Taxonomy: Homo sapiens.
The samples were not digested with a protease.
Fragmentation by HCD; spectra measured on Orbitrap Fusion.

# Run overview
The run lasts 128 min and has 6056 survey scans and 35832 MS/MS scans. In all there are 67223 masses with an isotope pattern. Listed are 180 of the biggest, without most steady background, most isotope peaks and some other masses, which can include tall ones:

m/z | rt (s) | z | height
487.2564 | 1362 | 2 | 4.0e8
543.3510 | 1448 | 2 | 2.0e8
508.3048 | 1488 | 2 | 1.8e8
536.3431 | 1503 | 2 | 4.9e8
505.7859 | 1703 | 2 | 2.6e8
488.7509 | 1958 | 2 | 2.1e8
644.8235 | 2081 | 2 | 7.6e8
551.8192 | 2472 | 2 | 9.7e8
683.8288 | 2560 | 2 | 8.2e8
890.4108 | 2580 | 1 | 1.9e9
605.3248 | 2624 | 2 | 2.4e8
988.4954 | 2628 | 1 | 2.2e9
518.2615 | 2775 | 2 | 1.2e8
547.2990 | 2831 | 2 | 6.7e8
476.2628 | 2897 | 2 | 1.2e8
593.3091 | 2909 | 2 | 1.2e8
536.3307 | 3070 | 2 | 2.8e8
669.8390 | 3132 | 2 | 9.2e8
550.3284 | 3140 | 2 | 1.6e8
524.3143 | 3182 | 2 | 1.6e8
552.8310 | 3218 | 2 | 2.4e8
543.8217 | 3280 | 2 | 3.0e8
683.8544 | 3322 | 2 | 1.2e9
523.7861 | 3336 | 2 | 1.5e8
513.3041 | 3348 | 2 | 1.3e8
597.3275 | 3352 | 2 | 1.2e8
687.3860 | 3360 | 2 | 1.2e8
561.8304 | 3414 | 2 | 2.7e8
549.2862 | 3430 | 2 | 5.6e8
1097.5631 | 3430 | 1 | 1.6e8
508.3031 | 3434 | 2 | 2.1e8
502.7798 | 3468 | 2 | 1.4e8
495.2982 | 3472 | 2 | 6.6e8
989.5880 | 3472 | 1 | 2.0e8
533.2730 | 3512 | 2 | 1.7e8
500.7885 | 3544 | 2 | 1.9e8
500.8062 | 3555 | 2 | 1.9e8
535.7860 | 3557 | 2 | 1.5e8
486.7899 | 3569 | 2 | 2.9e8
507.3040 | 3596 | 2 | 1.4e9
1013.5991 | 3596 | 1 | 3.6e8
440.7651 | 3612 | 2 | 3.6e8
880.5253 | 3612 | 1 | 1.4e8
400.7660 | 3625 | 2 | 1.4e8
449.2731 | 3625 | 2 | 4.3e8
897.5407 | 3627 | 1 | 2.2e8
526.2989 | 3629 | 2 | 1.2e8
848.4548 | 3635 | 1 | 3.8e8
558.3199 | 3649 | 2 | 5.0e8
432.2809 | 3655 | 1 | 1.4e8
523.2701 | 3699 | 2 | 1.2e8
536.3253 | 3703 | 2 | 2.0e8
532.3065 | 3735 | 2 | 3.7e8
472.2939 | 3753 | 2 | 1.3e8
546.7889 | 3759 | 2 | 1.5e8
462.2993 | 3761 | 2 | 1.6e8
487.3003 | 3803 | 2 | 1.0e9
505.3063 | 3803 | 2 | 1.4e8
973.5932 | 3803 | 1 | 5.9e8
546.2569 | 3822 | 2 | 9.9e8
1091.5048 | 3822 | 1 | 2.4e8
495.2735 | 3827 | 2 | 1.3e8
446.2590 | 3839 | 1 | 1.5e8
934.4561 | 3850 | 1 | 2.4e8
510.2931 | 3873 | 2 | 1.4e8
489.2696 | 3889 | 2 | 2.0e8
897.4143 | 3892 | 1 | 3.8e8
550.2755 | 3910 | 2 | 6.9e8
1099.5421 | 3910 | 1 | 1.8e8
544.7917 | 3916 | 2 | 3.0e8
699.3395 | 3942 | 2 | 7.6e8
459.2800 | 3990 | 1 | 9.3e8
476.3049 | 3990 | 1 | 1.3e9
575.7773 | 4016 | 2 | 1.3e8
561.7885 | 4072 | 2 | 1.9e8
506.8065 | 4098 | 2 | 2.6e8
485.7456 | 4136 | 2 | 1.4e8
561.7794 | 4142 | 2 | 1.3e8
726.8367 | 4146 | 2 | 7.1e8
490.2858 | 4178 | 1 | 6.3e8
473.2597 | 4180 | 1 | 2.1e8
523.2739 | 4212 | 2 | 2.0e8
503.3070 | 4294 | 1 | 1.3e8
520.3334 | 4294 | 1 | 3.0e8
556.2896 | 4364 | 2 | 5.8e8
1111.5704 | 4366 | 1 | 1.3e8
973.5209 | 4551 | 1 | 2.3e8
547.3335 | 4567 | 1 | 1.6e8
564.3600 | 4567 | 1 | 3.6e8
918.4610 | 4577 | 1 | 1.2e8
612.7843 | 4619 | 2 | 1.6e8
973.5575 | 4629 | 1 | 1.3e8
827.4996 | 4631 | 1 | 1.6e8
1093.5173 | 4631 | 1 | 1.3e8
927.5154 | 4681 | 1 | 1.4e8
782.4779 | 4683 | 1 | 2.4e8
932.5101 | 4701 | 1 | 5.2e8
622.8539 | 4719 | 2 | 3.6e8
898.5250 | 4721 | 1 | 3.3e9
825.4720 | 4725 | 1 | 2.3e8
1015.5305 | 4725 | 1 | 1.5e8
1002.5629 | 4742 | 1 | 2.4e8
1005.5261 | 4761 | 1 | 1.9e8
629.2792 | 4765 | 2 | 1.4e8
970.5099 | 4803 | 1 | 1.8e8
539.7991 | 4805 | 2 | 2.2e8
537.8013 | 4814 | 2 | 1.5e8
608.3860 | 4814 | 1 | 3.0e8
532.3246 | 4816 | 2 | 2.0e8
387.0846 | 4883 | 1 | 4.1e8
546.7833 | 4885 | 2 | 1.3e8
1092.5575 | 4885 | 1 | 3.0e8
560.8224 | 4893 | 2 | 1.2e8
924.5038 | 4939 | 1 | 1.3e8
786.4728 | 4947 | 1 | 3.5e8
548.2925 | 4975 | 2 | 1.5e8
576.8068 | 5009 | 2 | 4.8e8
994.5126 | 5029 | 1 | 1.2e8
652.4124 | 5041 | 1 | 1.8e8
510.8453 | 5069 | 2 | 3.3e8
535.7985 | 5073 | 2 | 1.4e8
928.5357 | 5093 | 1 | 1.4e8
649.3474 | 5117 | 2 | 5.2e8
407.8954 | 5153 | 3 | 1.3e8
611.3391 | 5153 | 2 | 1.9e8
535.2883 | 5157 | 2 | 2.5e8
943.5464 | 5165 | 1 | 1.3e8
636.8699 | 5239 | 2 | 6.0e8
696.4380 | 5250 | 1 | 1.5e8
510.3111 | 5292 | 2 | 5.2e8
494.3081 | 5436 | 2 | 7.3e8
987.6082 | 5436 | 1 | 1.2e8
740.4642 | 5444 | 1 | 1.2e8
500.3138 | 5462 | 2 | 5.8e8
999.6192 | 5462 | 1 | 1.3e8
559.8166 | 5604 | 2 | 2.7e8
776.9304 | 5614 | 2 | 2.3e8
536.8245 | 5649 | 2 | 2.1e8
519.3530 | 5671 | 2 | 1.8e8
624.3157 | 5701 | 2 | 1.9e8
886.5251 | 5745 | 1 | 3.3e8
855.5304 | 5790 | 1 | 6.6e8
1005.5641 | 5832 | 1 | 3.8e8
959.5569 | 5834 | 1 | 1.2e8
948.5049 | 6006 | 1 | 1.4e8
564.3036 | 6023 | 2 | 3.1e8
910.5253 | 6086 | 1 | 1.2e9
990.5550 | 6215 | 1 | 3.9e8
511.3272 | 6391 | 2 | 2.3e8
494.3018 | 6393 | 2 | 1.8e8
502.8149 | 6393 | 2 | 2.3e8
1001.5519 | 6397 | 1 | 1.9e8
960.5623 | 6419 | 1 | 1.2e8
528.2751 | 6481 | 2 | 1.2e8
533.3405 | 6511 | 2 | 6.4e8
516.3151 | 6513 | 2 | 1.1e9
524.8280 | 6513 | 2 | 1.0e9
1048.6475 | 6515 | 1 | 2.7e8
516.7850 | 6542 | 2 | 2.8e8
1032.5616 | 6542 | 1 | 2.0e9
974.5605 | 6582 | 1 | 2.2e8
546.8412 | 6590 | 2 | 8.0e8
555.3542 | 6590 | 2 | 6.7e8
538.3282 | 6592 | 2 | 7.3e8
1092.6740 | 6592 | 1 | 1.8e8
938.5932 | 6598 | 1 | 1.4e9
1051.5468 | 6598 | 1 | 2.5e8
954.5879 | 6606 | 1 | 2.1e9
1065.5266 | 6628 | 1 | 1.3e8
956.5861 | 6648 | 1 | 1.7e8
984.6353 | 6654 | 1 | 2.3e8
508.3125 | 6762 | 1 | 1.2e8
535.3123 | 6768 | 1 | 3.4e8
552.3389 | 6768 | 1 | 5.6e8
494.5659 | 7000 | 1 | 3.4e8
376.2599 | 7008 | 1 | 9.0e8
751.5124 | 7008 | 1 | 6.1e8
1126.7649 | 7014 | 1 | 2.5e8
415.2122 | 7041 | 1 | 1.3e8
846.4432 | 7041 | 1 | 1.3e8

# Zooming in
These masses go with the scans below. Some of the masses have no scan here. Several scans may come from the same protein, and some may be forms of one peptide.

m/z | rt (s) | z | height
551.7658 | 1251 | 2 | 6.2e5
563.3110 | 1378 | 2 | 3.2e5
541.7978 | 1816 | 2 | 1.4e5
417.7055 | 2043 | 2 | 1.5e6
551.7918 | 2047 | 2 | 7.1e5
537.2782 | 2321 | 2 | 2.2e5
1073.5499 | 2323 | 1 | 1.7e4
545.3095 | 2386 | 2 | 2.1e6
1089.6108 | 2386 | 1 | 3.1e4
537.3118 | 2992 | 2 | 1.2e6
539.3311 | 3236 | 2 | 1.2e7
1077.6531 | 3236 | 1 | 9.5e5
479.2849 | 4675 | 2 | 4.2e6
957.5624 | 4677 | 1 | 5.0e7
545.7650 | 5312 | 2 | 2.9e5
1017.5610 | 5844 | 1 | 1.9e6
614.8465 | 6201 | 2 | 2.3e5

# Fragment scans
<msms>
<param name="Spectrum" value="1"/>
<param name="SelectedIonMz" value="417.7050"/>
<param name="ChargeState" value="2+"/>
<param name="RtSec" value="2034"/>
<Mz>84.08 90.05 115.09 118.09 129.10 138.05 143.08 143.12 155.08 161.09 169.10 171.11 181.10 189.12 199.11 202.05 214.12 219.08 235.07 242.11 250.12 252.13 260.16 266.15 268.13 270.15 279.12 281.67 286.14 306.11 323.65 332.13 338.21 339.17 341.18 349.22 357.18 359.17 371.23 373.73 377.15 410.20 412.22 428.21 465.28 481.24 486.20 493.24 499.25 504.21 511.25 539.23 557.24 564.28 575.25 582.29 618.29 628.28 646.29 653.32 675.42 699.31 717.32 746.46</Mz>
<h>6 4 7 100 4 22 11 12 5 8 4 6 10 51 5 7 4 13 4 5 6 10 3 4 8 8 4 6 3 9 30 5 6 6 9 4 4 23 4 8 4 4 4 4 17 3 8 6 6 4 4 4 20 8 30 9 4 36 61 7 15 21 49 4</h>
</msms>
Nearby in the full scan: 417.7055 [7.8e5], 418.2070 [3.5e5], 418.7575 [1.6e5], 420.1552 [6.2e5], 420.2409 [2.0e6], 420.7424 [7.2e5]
Call: AM(ox)SPTAAAV, probability 99%
From: Nucleoprotein TPR (TPR, P12270)
Peak identities:
  115.09 int AA-28
  118.09 y1
  143.08 int AA
  155.08 b2-64
  171.11 y2-18
  181.10 int PT-18
  189.12 y2
  199.11 int PT
  214.12 int AAA
  219.08 b2
  235.07 int M(ox)S
  242.11 b3-64
  252.13 int PTA-18
  260.16 y3
  268.13 int SPT-18
  270.15 int PTA
  286.14 int SPT
  306.11 b3
  332.13 int M(ox)SP
  339.17 b4-64
  341.18 int PTAA
  357.18 int SPTA
  412.22 int PTAAA
  486.20 b5-18
  504.21 b5
  511.25 b6-64
  557.24 b6-18
  575.25 b6
  582.29 b7-64
  618.29 a7
  628.28 b7-18
  646.29 b7
  653.32 b8-64
  699.31 b8-18
  717.32 b8
Likely also present: KAPPAPLAA (2+, m/z 418.26): y1 90.05, y2 161.09, y4 371.23, b5 465.28, b7 675.42, b8 746.46

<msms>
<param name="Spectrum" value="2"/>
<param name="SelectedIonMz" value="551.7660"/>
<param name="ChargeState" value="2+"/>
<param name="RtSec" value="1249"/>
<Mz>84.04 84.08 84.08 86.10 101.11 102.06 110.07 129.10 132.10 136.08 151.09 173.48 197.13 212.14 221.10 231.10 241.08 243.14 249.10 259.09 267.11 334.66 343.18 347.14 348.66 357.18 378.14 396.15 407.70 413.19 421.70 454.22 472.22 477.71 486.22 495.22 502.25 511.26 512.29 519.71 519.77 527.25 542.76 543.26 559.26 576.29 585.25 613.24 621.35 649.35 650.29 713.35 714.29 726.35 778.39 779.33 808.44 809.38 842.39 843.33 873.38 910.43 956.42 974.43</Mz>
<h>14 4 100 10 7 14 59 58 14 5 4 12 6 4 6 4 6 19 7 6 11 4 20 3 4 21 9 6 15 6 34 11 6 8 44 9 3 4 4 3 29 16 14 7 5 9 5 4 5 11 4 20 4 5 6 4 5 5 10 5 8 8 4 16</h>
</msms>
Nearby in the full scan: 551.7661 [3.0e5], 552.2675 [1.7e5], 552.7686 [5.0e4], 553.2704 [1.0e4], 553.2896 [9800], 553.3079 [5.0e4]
Call: KTM(ox)AQHEEL, probability 99%
From: Nucleoprotein TPR (TPR, P12270)
Peak identities:
  84.04 imm. E-18
  84.08 imm. K-17
  86.10 imm. L/I
  101.11 a1
  102.06 imm. E
  110.07 imm. H
  132.10 y1
  212.14 b2-18
  231.10 int EE-28
  241.08 int EE-18
  243.14 y2-18
  249.10 int HE-18
  259.09 int EE
  267.11 int HE
  347.14 int M(ox)AQ
  348.66 b6-17(2+)
  357.18 b6(2+)
  378.14 int HEE-18
  396.15 int HEE
  413.19 b7-17(2+)
  421.70 b7(2+)
  477.71 b8-17(2+)
  486.22 b8(2+)
  512.29 b5-64
  519.77 precursor-64(2+)
  527.25 y4
  542.76 precursor-18(2+)
  543.26 precursor-17(2+)
  559.26 b5-17
  576.29 b5
  649.35 b6-64
  713.35 b6
  726.35 y6
  778.39 b7-64
  809.38 y7-64
  842.39 b7
  873.38 y7
  910.43 y8-64
  956.42 y8-18
  974.43 y8

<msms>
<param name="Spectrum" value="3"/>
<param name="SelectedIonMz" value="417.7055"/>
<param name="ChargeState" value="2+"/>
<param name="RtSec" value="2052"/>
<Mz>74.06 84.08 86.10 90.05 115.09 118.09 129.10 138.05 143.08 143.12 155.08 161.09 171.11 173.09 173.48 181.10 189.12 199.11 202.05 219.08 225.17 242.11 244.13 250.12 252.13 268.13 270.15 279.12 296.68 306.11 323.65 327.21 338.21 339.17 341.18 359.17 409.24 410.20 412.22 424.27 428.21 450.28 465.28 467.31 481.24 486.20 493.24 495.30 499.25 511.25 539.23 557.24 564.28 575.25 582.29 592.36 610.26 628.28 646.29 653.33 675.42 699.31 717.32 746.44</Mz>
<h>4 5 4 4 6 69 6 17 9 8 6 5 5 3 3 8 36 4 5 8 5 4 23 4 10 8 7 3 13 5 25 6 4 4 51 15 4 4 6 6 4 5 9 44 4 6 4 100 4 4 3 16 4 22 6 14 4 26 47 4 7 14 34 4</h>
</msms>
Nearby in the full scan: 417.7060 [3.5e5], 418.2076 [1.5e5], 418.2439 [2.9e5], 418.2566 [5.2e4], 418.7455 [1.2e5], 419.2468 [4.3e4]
The same precursor as scan 1 and at about the same time. The peaks in common include that scan's b2, b3, b6, b7, b8, y1 and y2.
Call: AM(ox)SPTAAAV, probability 99%
From: Nucleoprotein TPR (TPR, P12270)
Peak identities:
  74.06 imm. T
  118.09 y1
  155.08 b2-64
  171.11 y2-18
  189.12 y2
  219.08 b2
  242.11 b3-64
  252.13 int PTA-18
  270.15 int PTA
  306.11 b3
  339.17 b4-64
  486.20 b5-18
  511.25 b6-64
  557.24 b6-18
  575.25 b6
  582.29 b7-64
  628.28 b7-18
  646.29 b7
  653.33 b8-64
  699.31 b8-18
  717.32 b8
Likely also present: RLGPAPPGA (2+, m/z 418.24): y1 90.05, y3 244.13, b3 327.21, y4 341.18, y5 412.22, b4 424.27, b5 495.30, b6 592.36

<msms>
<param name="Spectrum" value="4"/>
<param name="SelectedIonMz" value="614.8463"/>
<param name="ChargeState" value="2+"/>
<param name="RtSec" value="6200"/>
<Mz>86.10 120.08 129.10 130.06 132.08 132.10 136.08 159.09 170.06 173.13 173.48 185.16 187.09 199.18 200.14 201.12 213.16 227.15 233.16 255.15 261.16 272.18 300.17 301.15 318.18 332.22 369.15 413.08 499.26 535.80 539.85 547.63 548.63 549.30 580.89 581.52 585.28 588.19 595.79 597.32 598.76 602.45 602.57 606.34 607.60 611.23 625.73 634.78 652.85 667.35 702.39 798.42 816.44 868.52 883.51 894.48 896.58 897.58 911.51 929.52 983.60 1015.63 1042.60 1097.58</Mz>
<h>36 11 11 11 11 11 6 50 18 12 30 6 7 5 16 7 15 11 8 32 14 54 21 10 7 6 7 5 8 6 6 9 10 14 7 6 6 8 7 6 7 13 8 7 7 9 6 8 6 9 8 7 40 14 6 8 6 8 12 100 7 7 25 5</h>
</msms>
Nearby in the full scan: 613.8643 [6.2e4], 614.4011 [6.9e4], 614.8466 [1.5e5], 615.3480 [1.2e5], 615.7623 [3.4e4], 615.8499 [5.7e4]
Call: WLLNDRIWL, probability 99%
From: Zinc finger SWIM domain-containing protein 1 (ZSWIM1, Q9BR11)
Peak identities:
  86.10 imm. L/I
  132.10 y1
  159.09 imm. W
  272.18 a2
  300.17 b2
  318.18 y2
  499.26 int LNDR
  549.30 b8(2+)
  702.39 y5
  798.42 b6
  816.44 y6
  883.51 a7
  894.48 b7-17
  911.51 b7
  929.52 y7
  1042.60 y8
  1097.58 b8

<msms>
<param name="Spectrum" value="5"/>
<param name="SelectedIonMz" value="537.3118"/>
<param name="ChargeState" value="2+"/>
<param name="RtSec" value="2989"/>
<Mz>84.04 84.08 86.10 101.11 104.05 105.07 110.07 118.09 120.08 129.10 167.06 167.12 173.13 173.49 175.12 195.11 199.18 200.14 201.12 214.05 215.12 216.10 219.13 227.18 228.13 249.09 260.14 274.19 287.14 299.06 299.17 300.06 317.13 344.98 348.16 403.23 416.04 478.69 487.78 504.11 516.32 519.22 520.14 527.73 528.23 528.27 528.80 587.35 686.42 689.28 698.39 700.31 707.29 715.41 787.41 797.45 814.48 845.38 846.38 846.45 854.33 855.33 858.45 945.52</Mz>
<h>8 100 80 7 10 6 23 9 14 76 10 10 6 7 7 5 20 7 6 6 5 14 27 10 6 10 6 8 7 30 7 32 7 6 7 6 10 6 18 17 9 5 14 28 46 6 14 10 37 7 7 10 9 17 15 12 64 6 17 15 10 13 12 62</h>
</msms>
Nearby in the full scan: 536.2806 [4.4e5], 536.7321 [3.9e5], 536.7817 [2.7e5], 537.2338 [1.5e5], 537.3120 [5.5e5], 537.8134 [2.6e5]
Call: KMQGLLERV, probability 99%
From: Fms-related tyrosine kinase 3 ligand (FLT3LG, P49771)
Peak identities:
  84.04 imm. E-18
  84.08 imm. K-17
  86.10 imm. L/I
  101.11 a1
  104.05 imm. M
  118.09 y1
  260.14 b2
  274.19 y2
  299.17 int QGL
  317.13 int MQG
  403.23 y3
  516.32 y4
  528.80 precursor-17(2+)
  686.42 y6
  797.45 y7-17
  814.48 y7
  945.52 y8

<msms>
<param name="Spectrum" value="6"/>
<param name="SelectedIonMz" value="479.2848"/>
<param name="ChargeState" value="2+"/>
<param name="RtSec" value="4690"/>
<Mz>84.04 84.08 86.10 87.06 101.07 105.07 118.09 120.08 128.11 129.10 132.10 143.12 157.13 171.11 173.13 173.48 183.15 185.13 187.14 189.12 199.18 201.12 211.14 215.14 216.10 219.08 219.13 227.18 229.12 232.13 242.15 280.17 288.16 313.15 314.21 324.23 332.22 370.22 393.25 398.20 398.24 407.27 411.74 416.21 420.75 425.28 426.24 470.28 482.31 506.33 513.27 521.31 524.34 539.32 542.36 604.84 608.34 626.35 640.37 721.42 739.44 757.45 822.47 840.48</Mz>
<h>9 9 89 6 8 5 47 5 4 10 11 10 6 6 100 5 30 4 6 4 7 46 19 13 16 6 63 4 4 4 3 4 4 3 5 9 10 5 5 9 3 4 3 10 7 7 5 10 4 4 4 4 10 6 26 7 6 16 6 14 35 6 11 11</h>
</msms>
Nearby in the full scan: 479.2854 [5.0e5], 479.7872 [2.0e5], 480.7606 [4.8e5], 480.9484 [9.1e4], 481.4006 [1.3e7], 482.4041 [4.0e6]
Call: SISQPILTV, probability 99%
From: Nucleoprotein TPR (TPR, P12270)
Peak identities:
  84.04 imm. Q-17
  86.10 imm. L/I
  101.07 imm. Q
  118.09 y1
  173.13 a2
  183.15 int PI-28
  187.14 int LT-28
  199.18 int IL-28
  201.12 b2
  211.14 int PI
  215.14 int LT
  216.10 int SQ
  219.13 y2
  227.18 int IL
  288.16 b3
  313.15 int SQP
  314.21 y3-18
  324.23 int PIL
  332.22 y3
  398.20 b4-18
  416.21 b4
  425.28 int PILT
  426.24 int ISQP
  470.28 precursor-18(2+)
  513.27 b5
  524.34 y5-18
  542.36 y5
  608.34 b6-18
  626.35 b6
  721.42 b7-18
  739.44 b7
  757.45 y7
  822.47 b8-18
  840.48 b8

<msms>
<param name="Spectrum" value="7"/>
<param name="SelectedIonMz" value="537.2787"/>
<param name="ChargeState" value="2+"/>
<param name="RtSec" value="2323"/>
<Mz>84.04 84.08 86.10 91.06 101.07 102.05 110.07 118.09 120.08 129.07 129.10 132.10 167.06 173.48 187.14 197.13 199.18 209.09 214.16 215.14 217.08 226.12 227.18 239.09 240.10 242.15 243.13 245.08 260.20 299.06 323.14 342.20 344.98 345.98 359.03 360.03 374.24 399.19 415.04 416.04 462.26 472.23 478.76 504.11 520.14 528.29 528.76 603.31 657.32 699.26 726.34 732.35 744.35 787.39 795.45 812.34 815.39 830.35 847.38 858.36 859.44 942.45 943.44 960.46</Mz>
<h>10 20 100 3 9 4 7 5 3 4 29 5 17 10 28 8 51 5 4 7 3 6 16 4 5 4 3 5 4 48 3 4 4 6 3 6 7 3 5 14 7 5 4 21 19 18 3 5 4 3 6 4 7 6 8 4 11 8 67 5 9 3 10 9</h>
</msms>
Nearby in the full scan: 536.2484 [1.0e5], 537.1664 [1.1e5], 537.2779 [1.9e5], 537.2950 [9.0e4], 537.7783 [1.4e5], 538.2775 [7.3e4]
Call: LIDENDNKI, probability 95%
From: Isopentenyl-diphosphate Delta-isomerase 1 (IDI1, Q13907)
Peak identities:
  84.04 imm. E-18
  84.08 imm. K-17
  86.10 imm. L/I
  102.05 imm. E
  132.10 y1
  199.18 a2
  217.08 int DE-28
  227.18 b2
  245.08 int DE
  260.20 y2
  342.20 b3
  374.24 y3
  603.31 y5
  732.35 y6
  830.35 y7-17
  847.38 y7
  942.45 b8
  943.44 y8-17
  960.46 y8

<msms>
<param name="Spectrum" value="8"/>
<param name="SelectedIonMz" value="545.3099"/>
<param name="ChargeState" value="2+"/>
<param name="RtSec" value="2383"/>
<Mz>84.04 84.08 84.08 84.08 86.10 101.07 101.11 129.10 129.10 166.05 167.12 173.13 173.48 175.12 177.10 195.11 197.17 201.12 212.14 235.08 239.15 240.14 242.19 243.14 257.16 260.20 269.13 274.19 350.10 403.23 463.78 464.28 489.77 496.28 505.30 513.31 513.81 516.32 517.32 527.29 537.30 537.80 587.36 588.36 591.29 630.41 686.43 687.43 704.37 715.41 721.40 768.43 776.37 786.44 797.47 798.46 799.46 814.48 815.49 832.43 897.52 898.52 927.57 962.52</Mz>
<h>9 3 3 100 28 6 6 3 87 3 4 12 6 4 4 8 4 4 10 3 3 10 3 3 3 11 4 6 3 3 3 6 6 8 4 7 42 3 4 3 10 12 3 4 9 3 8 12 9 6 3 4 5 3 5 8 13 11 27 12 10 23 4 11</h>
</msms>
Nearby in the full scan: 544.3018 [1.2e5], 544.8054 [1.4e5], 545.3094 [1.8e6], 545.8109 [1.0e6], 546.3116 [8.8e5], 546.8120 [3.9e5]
Against scan 5, the neutral mass is about 16.00 Da heavier. The peaks in common include scan 5's y2, y3, y4, y6 and y7.
Call: KM(ox)QGLLERV, probability 90%
From: Fms-related tyrosine kinase 3 ligand (FLT3LG, P49771)
Peak identities:
  84.04 imm. E-18
  84.08 imm. K-17
  86.10 imm. L/I
  101.07 imm. Q
  101.11 a1
  212.14 b2-64
  257.16 y2-17
  274.19 y2
  403.23 y3
  513.31 precursor-64(2+)
  516.32 y4
  686.43 y6
  814.48 y7
  897.52 y8-64

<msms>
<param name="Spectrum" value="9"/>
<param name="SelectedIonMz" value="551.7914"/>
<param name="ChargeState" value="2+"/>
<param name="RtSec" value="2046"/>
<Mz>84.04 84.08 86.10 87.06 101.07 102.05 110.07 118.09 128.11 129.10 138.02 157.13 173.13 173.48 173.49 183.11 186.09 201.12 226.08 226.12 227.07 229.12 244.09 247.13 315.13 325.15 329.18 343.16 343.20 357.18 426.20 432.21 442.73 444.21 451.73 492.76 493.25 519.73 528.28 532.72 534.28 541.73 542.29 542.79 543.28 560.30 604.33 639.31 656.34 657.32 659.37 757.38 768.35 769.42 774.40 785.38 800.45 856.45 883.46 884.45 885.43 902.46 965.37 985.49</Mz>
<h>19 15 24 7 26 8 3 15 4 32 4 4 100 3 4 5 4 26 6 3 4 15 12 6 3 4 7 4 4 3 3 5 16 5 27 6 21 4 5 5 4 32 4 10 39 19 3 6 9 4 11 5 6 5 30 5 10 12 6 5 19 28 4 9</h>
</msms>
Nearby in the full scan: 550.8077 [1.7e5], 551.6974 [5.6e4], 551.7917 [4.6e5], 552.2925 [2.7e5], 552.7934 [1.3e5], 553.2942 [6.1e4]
Call: SLQDVKGQEV, probability 99%
From: P2X purinoceptor 7 (P2RX7, Q99572)
Peak identities:
  84.04 imm. E-18
  84.08 imm. K-17
  86.10 imm. L/I
  101.07 imm. Q
  102.05 imm. E
  118.09 y1
  173.13 a2
  183.11 b2-18
  186.09 int GQ
  201.12 b2
  229.12 y2-18
  244.09 int QD
  247.13 y2
  315.13 int GQE
  329.18 b3
  343.16 int QDV
  343.20 int DVK
  357.18 y3-18
  426.20 b4-18
  432.21 y4
  442.73 y8-18(2+)
  444.21 b4
  451.73 y8(2+)
  493.25 b9(2+)
  542.29 y5-18
  542.79 precursor-18(2+)
  543.28 b5
  560.30 y5
  659.37 y6
  757.38 y7-17
  774.40 y7
  856.45 b8
  884.45 y8-18
  885.43 y8-17
  902.46 y8
  985.49 b9

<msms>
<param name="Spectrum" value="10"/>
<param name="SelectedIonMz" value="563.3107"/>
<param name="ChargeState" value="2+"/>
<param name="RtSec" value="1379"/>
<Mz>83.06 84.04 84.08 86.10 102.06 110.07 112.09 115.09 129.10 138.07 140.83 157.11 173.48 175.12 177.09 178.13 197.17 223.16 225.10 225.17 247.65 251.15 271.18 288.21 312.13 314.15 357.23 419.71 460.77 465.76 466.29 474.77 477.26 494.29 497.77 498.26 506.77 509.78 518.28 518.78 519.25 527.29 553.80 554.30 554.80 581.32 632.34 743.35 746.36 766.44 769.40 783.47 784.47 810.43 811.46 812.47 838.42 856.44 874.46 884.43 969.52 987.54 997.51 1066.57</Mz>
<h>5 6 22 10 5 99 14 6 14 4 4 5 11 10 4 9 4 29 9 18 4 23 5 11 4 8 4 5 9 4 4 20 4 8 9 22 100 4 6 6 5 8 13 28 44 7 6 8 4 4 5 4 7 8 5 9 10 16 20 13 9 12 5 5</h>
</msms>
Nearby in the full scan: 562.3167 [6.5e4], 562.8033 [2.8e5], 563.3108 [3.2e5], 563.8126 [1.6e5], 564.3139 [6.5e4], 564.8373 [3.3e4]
Call: unassigned

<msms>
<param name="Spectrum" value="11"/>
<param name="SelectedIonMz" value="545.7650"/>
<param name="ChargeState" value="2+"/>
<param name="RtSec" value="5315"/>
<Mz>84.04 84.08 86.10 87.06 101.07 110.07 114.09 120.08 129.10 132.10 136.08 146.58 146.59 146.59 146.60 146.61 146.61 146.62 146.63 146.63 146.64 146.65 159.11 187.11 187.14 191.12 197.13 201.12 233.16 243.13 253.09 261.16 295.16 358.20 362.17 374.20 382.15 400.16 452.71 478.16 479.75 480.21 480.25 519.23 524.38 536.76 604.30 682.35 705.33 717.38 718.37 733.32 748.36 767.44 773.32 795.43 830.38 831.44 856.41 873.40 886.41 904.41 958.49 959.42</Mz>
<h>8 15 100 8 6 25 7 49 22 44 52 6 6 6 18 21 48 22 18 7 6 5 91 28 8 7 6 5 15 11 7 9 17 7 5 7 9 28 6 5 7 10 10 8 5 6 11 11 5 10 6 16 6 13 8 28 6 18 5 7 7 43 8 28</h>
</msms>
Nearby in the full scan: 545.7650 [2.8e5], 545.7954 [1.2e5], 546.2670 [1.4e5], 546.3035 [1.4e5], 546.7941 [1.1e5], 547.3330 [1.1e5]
Call: SVFDHFPEI, probability 95%
From: Zinc finger SWIM domain-containing protein 1 (ZSWIM1, Q9BR11)
Peak identities:
  84.04 imm. E-18
  86.10 imm. L/I
  110.07 imm. H
  114.09 y1-18
  120.08 imm. F
  132.10 y1
  159.11 a2
  187.11 b2
  243.13 y2-18
  253.09 int DH
  358.20 y3
  400.16 int FDH
  452.71 y7(2+)
  480.21 b8(2+)
  536.76 precursor-18(2+)
  705.33 a6
  733.32 b6
  830.38 b7
  886.41 y7-18
  904.41 y7
  959.42 b8

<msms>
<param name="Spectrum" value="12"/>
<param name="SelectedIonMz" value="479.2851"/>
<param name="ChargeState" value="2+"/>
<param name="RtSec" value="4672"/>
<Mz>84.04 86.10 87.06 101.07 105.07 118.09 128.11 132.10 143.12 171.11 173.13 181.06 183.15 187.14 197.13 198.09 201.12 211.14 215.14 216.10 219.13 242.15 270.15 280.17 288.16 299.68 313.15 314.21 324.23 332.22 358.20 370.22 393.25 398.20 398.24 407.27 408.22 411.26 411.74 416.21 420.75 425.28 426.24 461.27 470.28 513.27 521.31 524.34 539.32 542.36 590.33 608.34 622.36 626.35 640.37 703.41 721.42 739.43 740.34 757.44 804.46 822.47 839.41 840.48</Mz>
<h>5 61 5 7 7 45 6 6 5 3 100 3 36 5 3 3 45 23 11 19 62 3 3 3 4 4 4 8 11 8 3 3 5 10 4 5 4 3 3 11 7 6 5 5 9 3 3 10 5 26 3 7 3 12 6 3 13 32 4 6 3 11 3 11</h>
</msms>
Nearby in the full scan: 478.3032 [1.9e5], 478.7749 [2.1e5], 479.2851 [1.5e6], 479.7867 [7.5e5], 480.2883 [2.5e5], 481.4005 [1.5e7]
The same precursor as scan 6 and at about the same time. Shared peaks include that scan's b6, b7, b8, y1, y2, y3, y5 and y7.
Call: SISQPILTV, probability 99%
From: Nucleoprotein TPR (TPR, P12270)
Peak identities:
  84.04 imm. Q-17
  86.10 imm. L/I
  101.07 imm. Q
  118.09 y1
  173.13 a2
  183.15 int PI-28
  187.14 int LT-28
  197.13 int LT-18
  198.09 int SQ-18
  201.12 b2
  211.14 int PI
  215.14 int LT
  216.10 int SQ
  219.13 y2
  270.15 b3-18
  288.16 b3
  313.15 int SQP
  314.21 y3-18
  324.23 int PIL
  332.22 y3
  398.20 b4-18
  416.21 b4
  425.28 int PILT
  426.24 int ISQP
  470.28 precursor-18(2+)
  513.27 b5
  524.34 y5-18
  542.36 y5
  608.34 b6-18
  626.35 b6
  721.42 b7-18
  739.43 b7
  757.44 y7
  822.47 b8-18
  840.48 b8

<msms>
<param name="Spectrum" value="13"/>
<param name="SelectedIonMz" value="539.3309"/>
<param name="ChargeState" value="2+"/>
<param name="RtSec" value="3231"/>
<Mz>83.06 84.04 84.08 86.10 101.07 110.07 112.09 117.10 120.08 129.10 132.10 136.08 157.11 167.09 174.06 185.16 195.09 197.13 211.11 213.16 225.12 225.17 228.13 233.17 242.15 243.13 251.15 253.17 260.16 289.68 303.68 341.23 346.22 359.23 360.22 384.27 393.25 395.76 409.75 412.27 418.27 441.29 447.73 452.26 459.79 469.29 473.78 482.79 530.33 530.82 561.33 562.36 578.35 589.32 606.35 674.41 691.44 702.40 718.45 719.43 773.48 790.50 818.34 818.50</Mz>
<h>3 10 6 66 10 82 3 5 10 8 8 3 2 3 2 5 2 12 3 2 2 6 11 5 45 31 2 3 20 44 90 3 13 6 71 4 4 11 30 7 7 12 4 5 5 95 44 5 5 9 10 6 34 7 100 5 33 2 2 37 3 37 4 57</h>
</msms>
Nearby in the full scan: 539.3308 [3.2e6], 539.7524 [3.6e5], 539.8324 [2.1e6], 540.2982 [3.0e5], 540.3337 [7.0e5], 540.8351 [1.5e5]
Call: RLAAGHLVQL, probability 99%
From: Lanosterol 14-alpha demethylase (CYP51A1, Q16850)
Peak identities:
  84.04 imm. Q-17
  86.10 imm. L/I
  101.07 imm. Q
  110.07 imm. H
  112.09 imm. R-17
  132.10 y1
  167.09 int GH-28
  185.16 int LV-28
  195.09 int GH
  213.16 int LV
  228.13 int VQ
  242.15 y2-18
  243.13 y2-17
  251.15 int HL
  253.17 b2-17
  260.16 y2
  303.68 b6(2+)
  341.23 b3
  359.23 y3
  360.22 b7(2+)
  384.27 a4
  409.75 b8(2+)
  412.27 b4
  441.29 a5
  452.26 b5-17
  469.29 b5
  473.78 b9(2+)
  530.33 precursor-18(2+)
  530.82 precursor-17(2+)
  578.35 a6
  589.32 b6-17
  606.35 b6
  691.44 a7
  702.40 b7-17
  719.43 b7
  790.50 a8
  818.50 b8

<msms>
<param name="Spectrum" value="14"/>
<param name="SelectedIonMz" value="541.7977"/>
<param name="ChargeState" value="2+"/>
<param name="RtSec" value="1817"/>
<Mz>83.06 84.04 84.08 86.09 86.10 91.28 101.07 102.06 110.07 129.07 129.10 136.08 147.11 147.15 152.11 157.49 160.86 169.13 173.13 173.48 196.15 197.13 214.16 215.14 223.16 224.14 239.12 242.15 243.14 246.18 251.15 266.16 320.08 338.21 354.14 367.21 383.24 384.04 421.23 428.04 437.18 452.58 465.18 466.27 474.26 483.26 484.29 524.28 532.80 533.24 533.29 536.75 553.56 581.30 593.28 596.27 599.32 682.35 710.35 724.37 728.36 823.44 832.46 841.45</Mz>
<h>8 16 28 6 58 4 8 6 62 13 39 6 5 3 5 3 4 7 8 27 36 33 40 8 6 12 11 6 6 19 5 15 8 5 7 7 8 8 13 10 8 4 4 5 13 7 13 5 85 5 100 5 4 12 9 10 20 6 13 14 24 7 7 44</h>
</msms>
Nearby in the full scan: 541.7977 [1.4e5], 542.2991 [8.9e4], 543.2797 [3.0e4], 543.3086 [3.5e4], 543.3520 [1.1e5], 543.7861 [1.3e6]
Call: QILEDTHKV, probability 99%
From: Zinc finger SWIM domain-containing protein 1 (ZSWIM1, Q9BR11)
Peak identities:
  84.04 imm. E-18
  84.08 imm. K-17
  86.10 imm. L/I
  101.07 a1
  102.06 imm. E
  110.07 imm. H
  214.16 a2
  215.14 int LE-28
  224.14 b2-18
  239.12 int TH
  242.15 b2
  243.14 int LE
  246.18 y2
  266.16 int HK
  338.21 b3-17
  354.14 int DTH
  367.21 int THK
  383.24 y3
  421.23 y7(2+)
  466.27 b4-18
  474.26 b8-18(2+)
  483.26 b8(2+)
  484.29 y4
  532.80 precursor-18(2+)
  533.29 precursor-17(2+)
  581.30 b5-18
  599.32 y5
  682.35 b6-18
  710.35 y6-18
  728.36 y6
  823.44 y7-18
  841.45 y7

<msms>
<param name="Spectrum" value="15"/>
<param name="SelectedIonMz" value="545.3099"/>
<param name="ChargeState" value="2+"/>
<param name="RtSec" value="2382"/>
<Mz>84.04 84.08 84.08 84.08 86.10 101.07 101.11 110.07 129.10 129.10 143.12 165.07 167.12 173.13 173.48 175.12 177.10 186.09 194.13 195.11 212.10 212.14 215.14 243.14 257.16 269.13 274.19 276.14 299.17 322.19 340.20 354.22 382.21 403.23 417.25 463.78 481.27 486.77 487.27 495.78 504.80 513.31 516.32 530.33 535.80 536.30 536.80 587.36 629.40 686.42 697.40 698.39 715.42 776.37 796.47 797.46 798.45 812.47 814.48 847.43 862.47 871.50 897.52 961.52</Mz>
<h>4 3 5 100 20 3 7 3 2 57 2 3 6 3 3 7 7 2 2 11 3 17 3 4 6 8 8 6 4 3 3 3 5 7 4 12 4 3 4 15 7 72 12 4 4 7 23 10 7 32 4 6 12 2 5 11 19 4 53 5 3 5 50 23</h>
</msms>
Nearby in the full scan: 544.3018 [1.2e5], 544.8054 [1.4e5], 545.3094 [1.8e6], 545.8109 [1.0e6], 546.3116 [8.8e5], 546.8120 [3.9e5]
The same precursor as scan 8 and at about the same time. The peaks in common include scan 8's y2, y3, y4, y6 and y7.
Call: KM(ox)QGLLERV, probability 99%
From: Fms-related tyrosine kinase 3 ligand (FLT3LG, P49771)
Peak identities:
  84.04 imm. E-18
  84.08 imm. K-17
  86.10 imm. L/I
  101.07 imm. Q
  101.11 a1
  212.14 b2-64
  257.16 y2-17
  274.19 y2
  276.14 b2
  299.17 int QGL
  340.20 b3-64
  403.23 y3
  481.27 y8(2+)
  486.77 b8(2+)
  513.31 precursor-64(2+)
  516.32 y4
  536.80 precursor-17(2+)
  629.40 y5
  686.42 y6
  796.47 y7-18
  797.46 y7-17
  814.48 y7
  897.52 y8-64
  961.52 y8

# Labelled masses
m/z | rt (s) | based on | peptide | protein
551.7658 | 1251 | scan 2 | KTM(ox)AQHEEL | TPR
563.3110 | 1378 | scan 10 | unlabelled | -
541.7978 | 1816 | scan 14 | QILEDTHKV | ZSWIM1
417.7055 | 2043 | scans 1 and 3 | AM(ox)SPTAAAV | TPR
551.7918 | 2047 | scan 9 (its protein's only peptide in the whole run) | SLQDVKGQEV | P2RX7 (rests on one peptide)
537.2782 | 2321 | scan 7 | LIDENDNKI | IDI1
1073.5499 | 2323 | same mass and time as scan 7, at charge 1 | LIDENDNKI | IDI1
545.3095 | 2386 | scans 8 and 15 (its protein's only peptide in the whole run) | KM(ox)QGLLERV | FLT3LG (rests on one peptide)
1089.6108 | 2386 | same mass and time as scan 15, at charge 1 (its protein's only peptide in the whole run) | KM(ox)QGLLERV | FLT3LG (rests on one peptide)
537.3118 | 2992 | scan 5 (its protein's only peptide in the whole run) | KMQGLLERV | FLT3LG (rests on one peptide)
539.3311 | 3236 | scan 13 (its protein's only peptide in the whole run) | RLAAGHLVQL | CYP51A1 (rests on one peptide)
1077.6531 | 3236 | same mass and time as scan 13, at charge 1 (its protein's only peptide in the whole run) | RLAAGHLVQL | CYP51A1 (rests on one peptide)
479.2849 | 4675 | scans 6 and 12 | SISQPILTV | TPR
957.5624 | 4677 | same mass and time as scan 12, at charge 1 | SISQPILTV | TPR
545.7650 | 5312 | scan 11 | SVFDHFPEI | ZSWIM1
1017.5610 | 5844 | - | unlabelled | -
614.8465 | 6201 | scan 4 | WLLNDRIWL | ZSWIM1

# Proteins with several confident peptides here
- Scans 1, 2, 3, 6 and 12: 3 peptides of Nucleoprotein TPR (TPR, P12270). These scans cover residues 377-385, 1254-1262 and 1758-1766 of its 2363 residues.
- Scans 4, 11 and 14: 3 peptides of Zinc finger SWIM domain-containing protein 1 (ZSWIM1, Q9BR11). These scans cover residues 70-78, 233-241 and 366-374 of its 485 residues.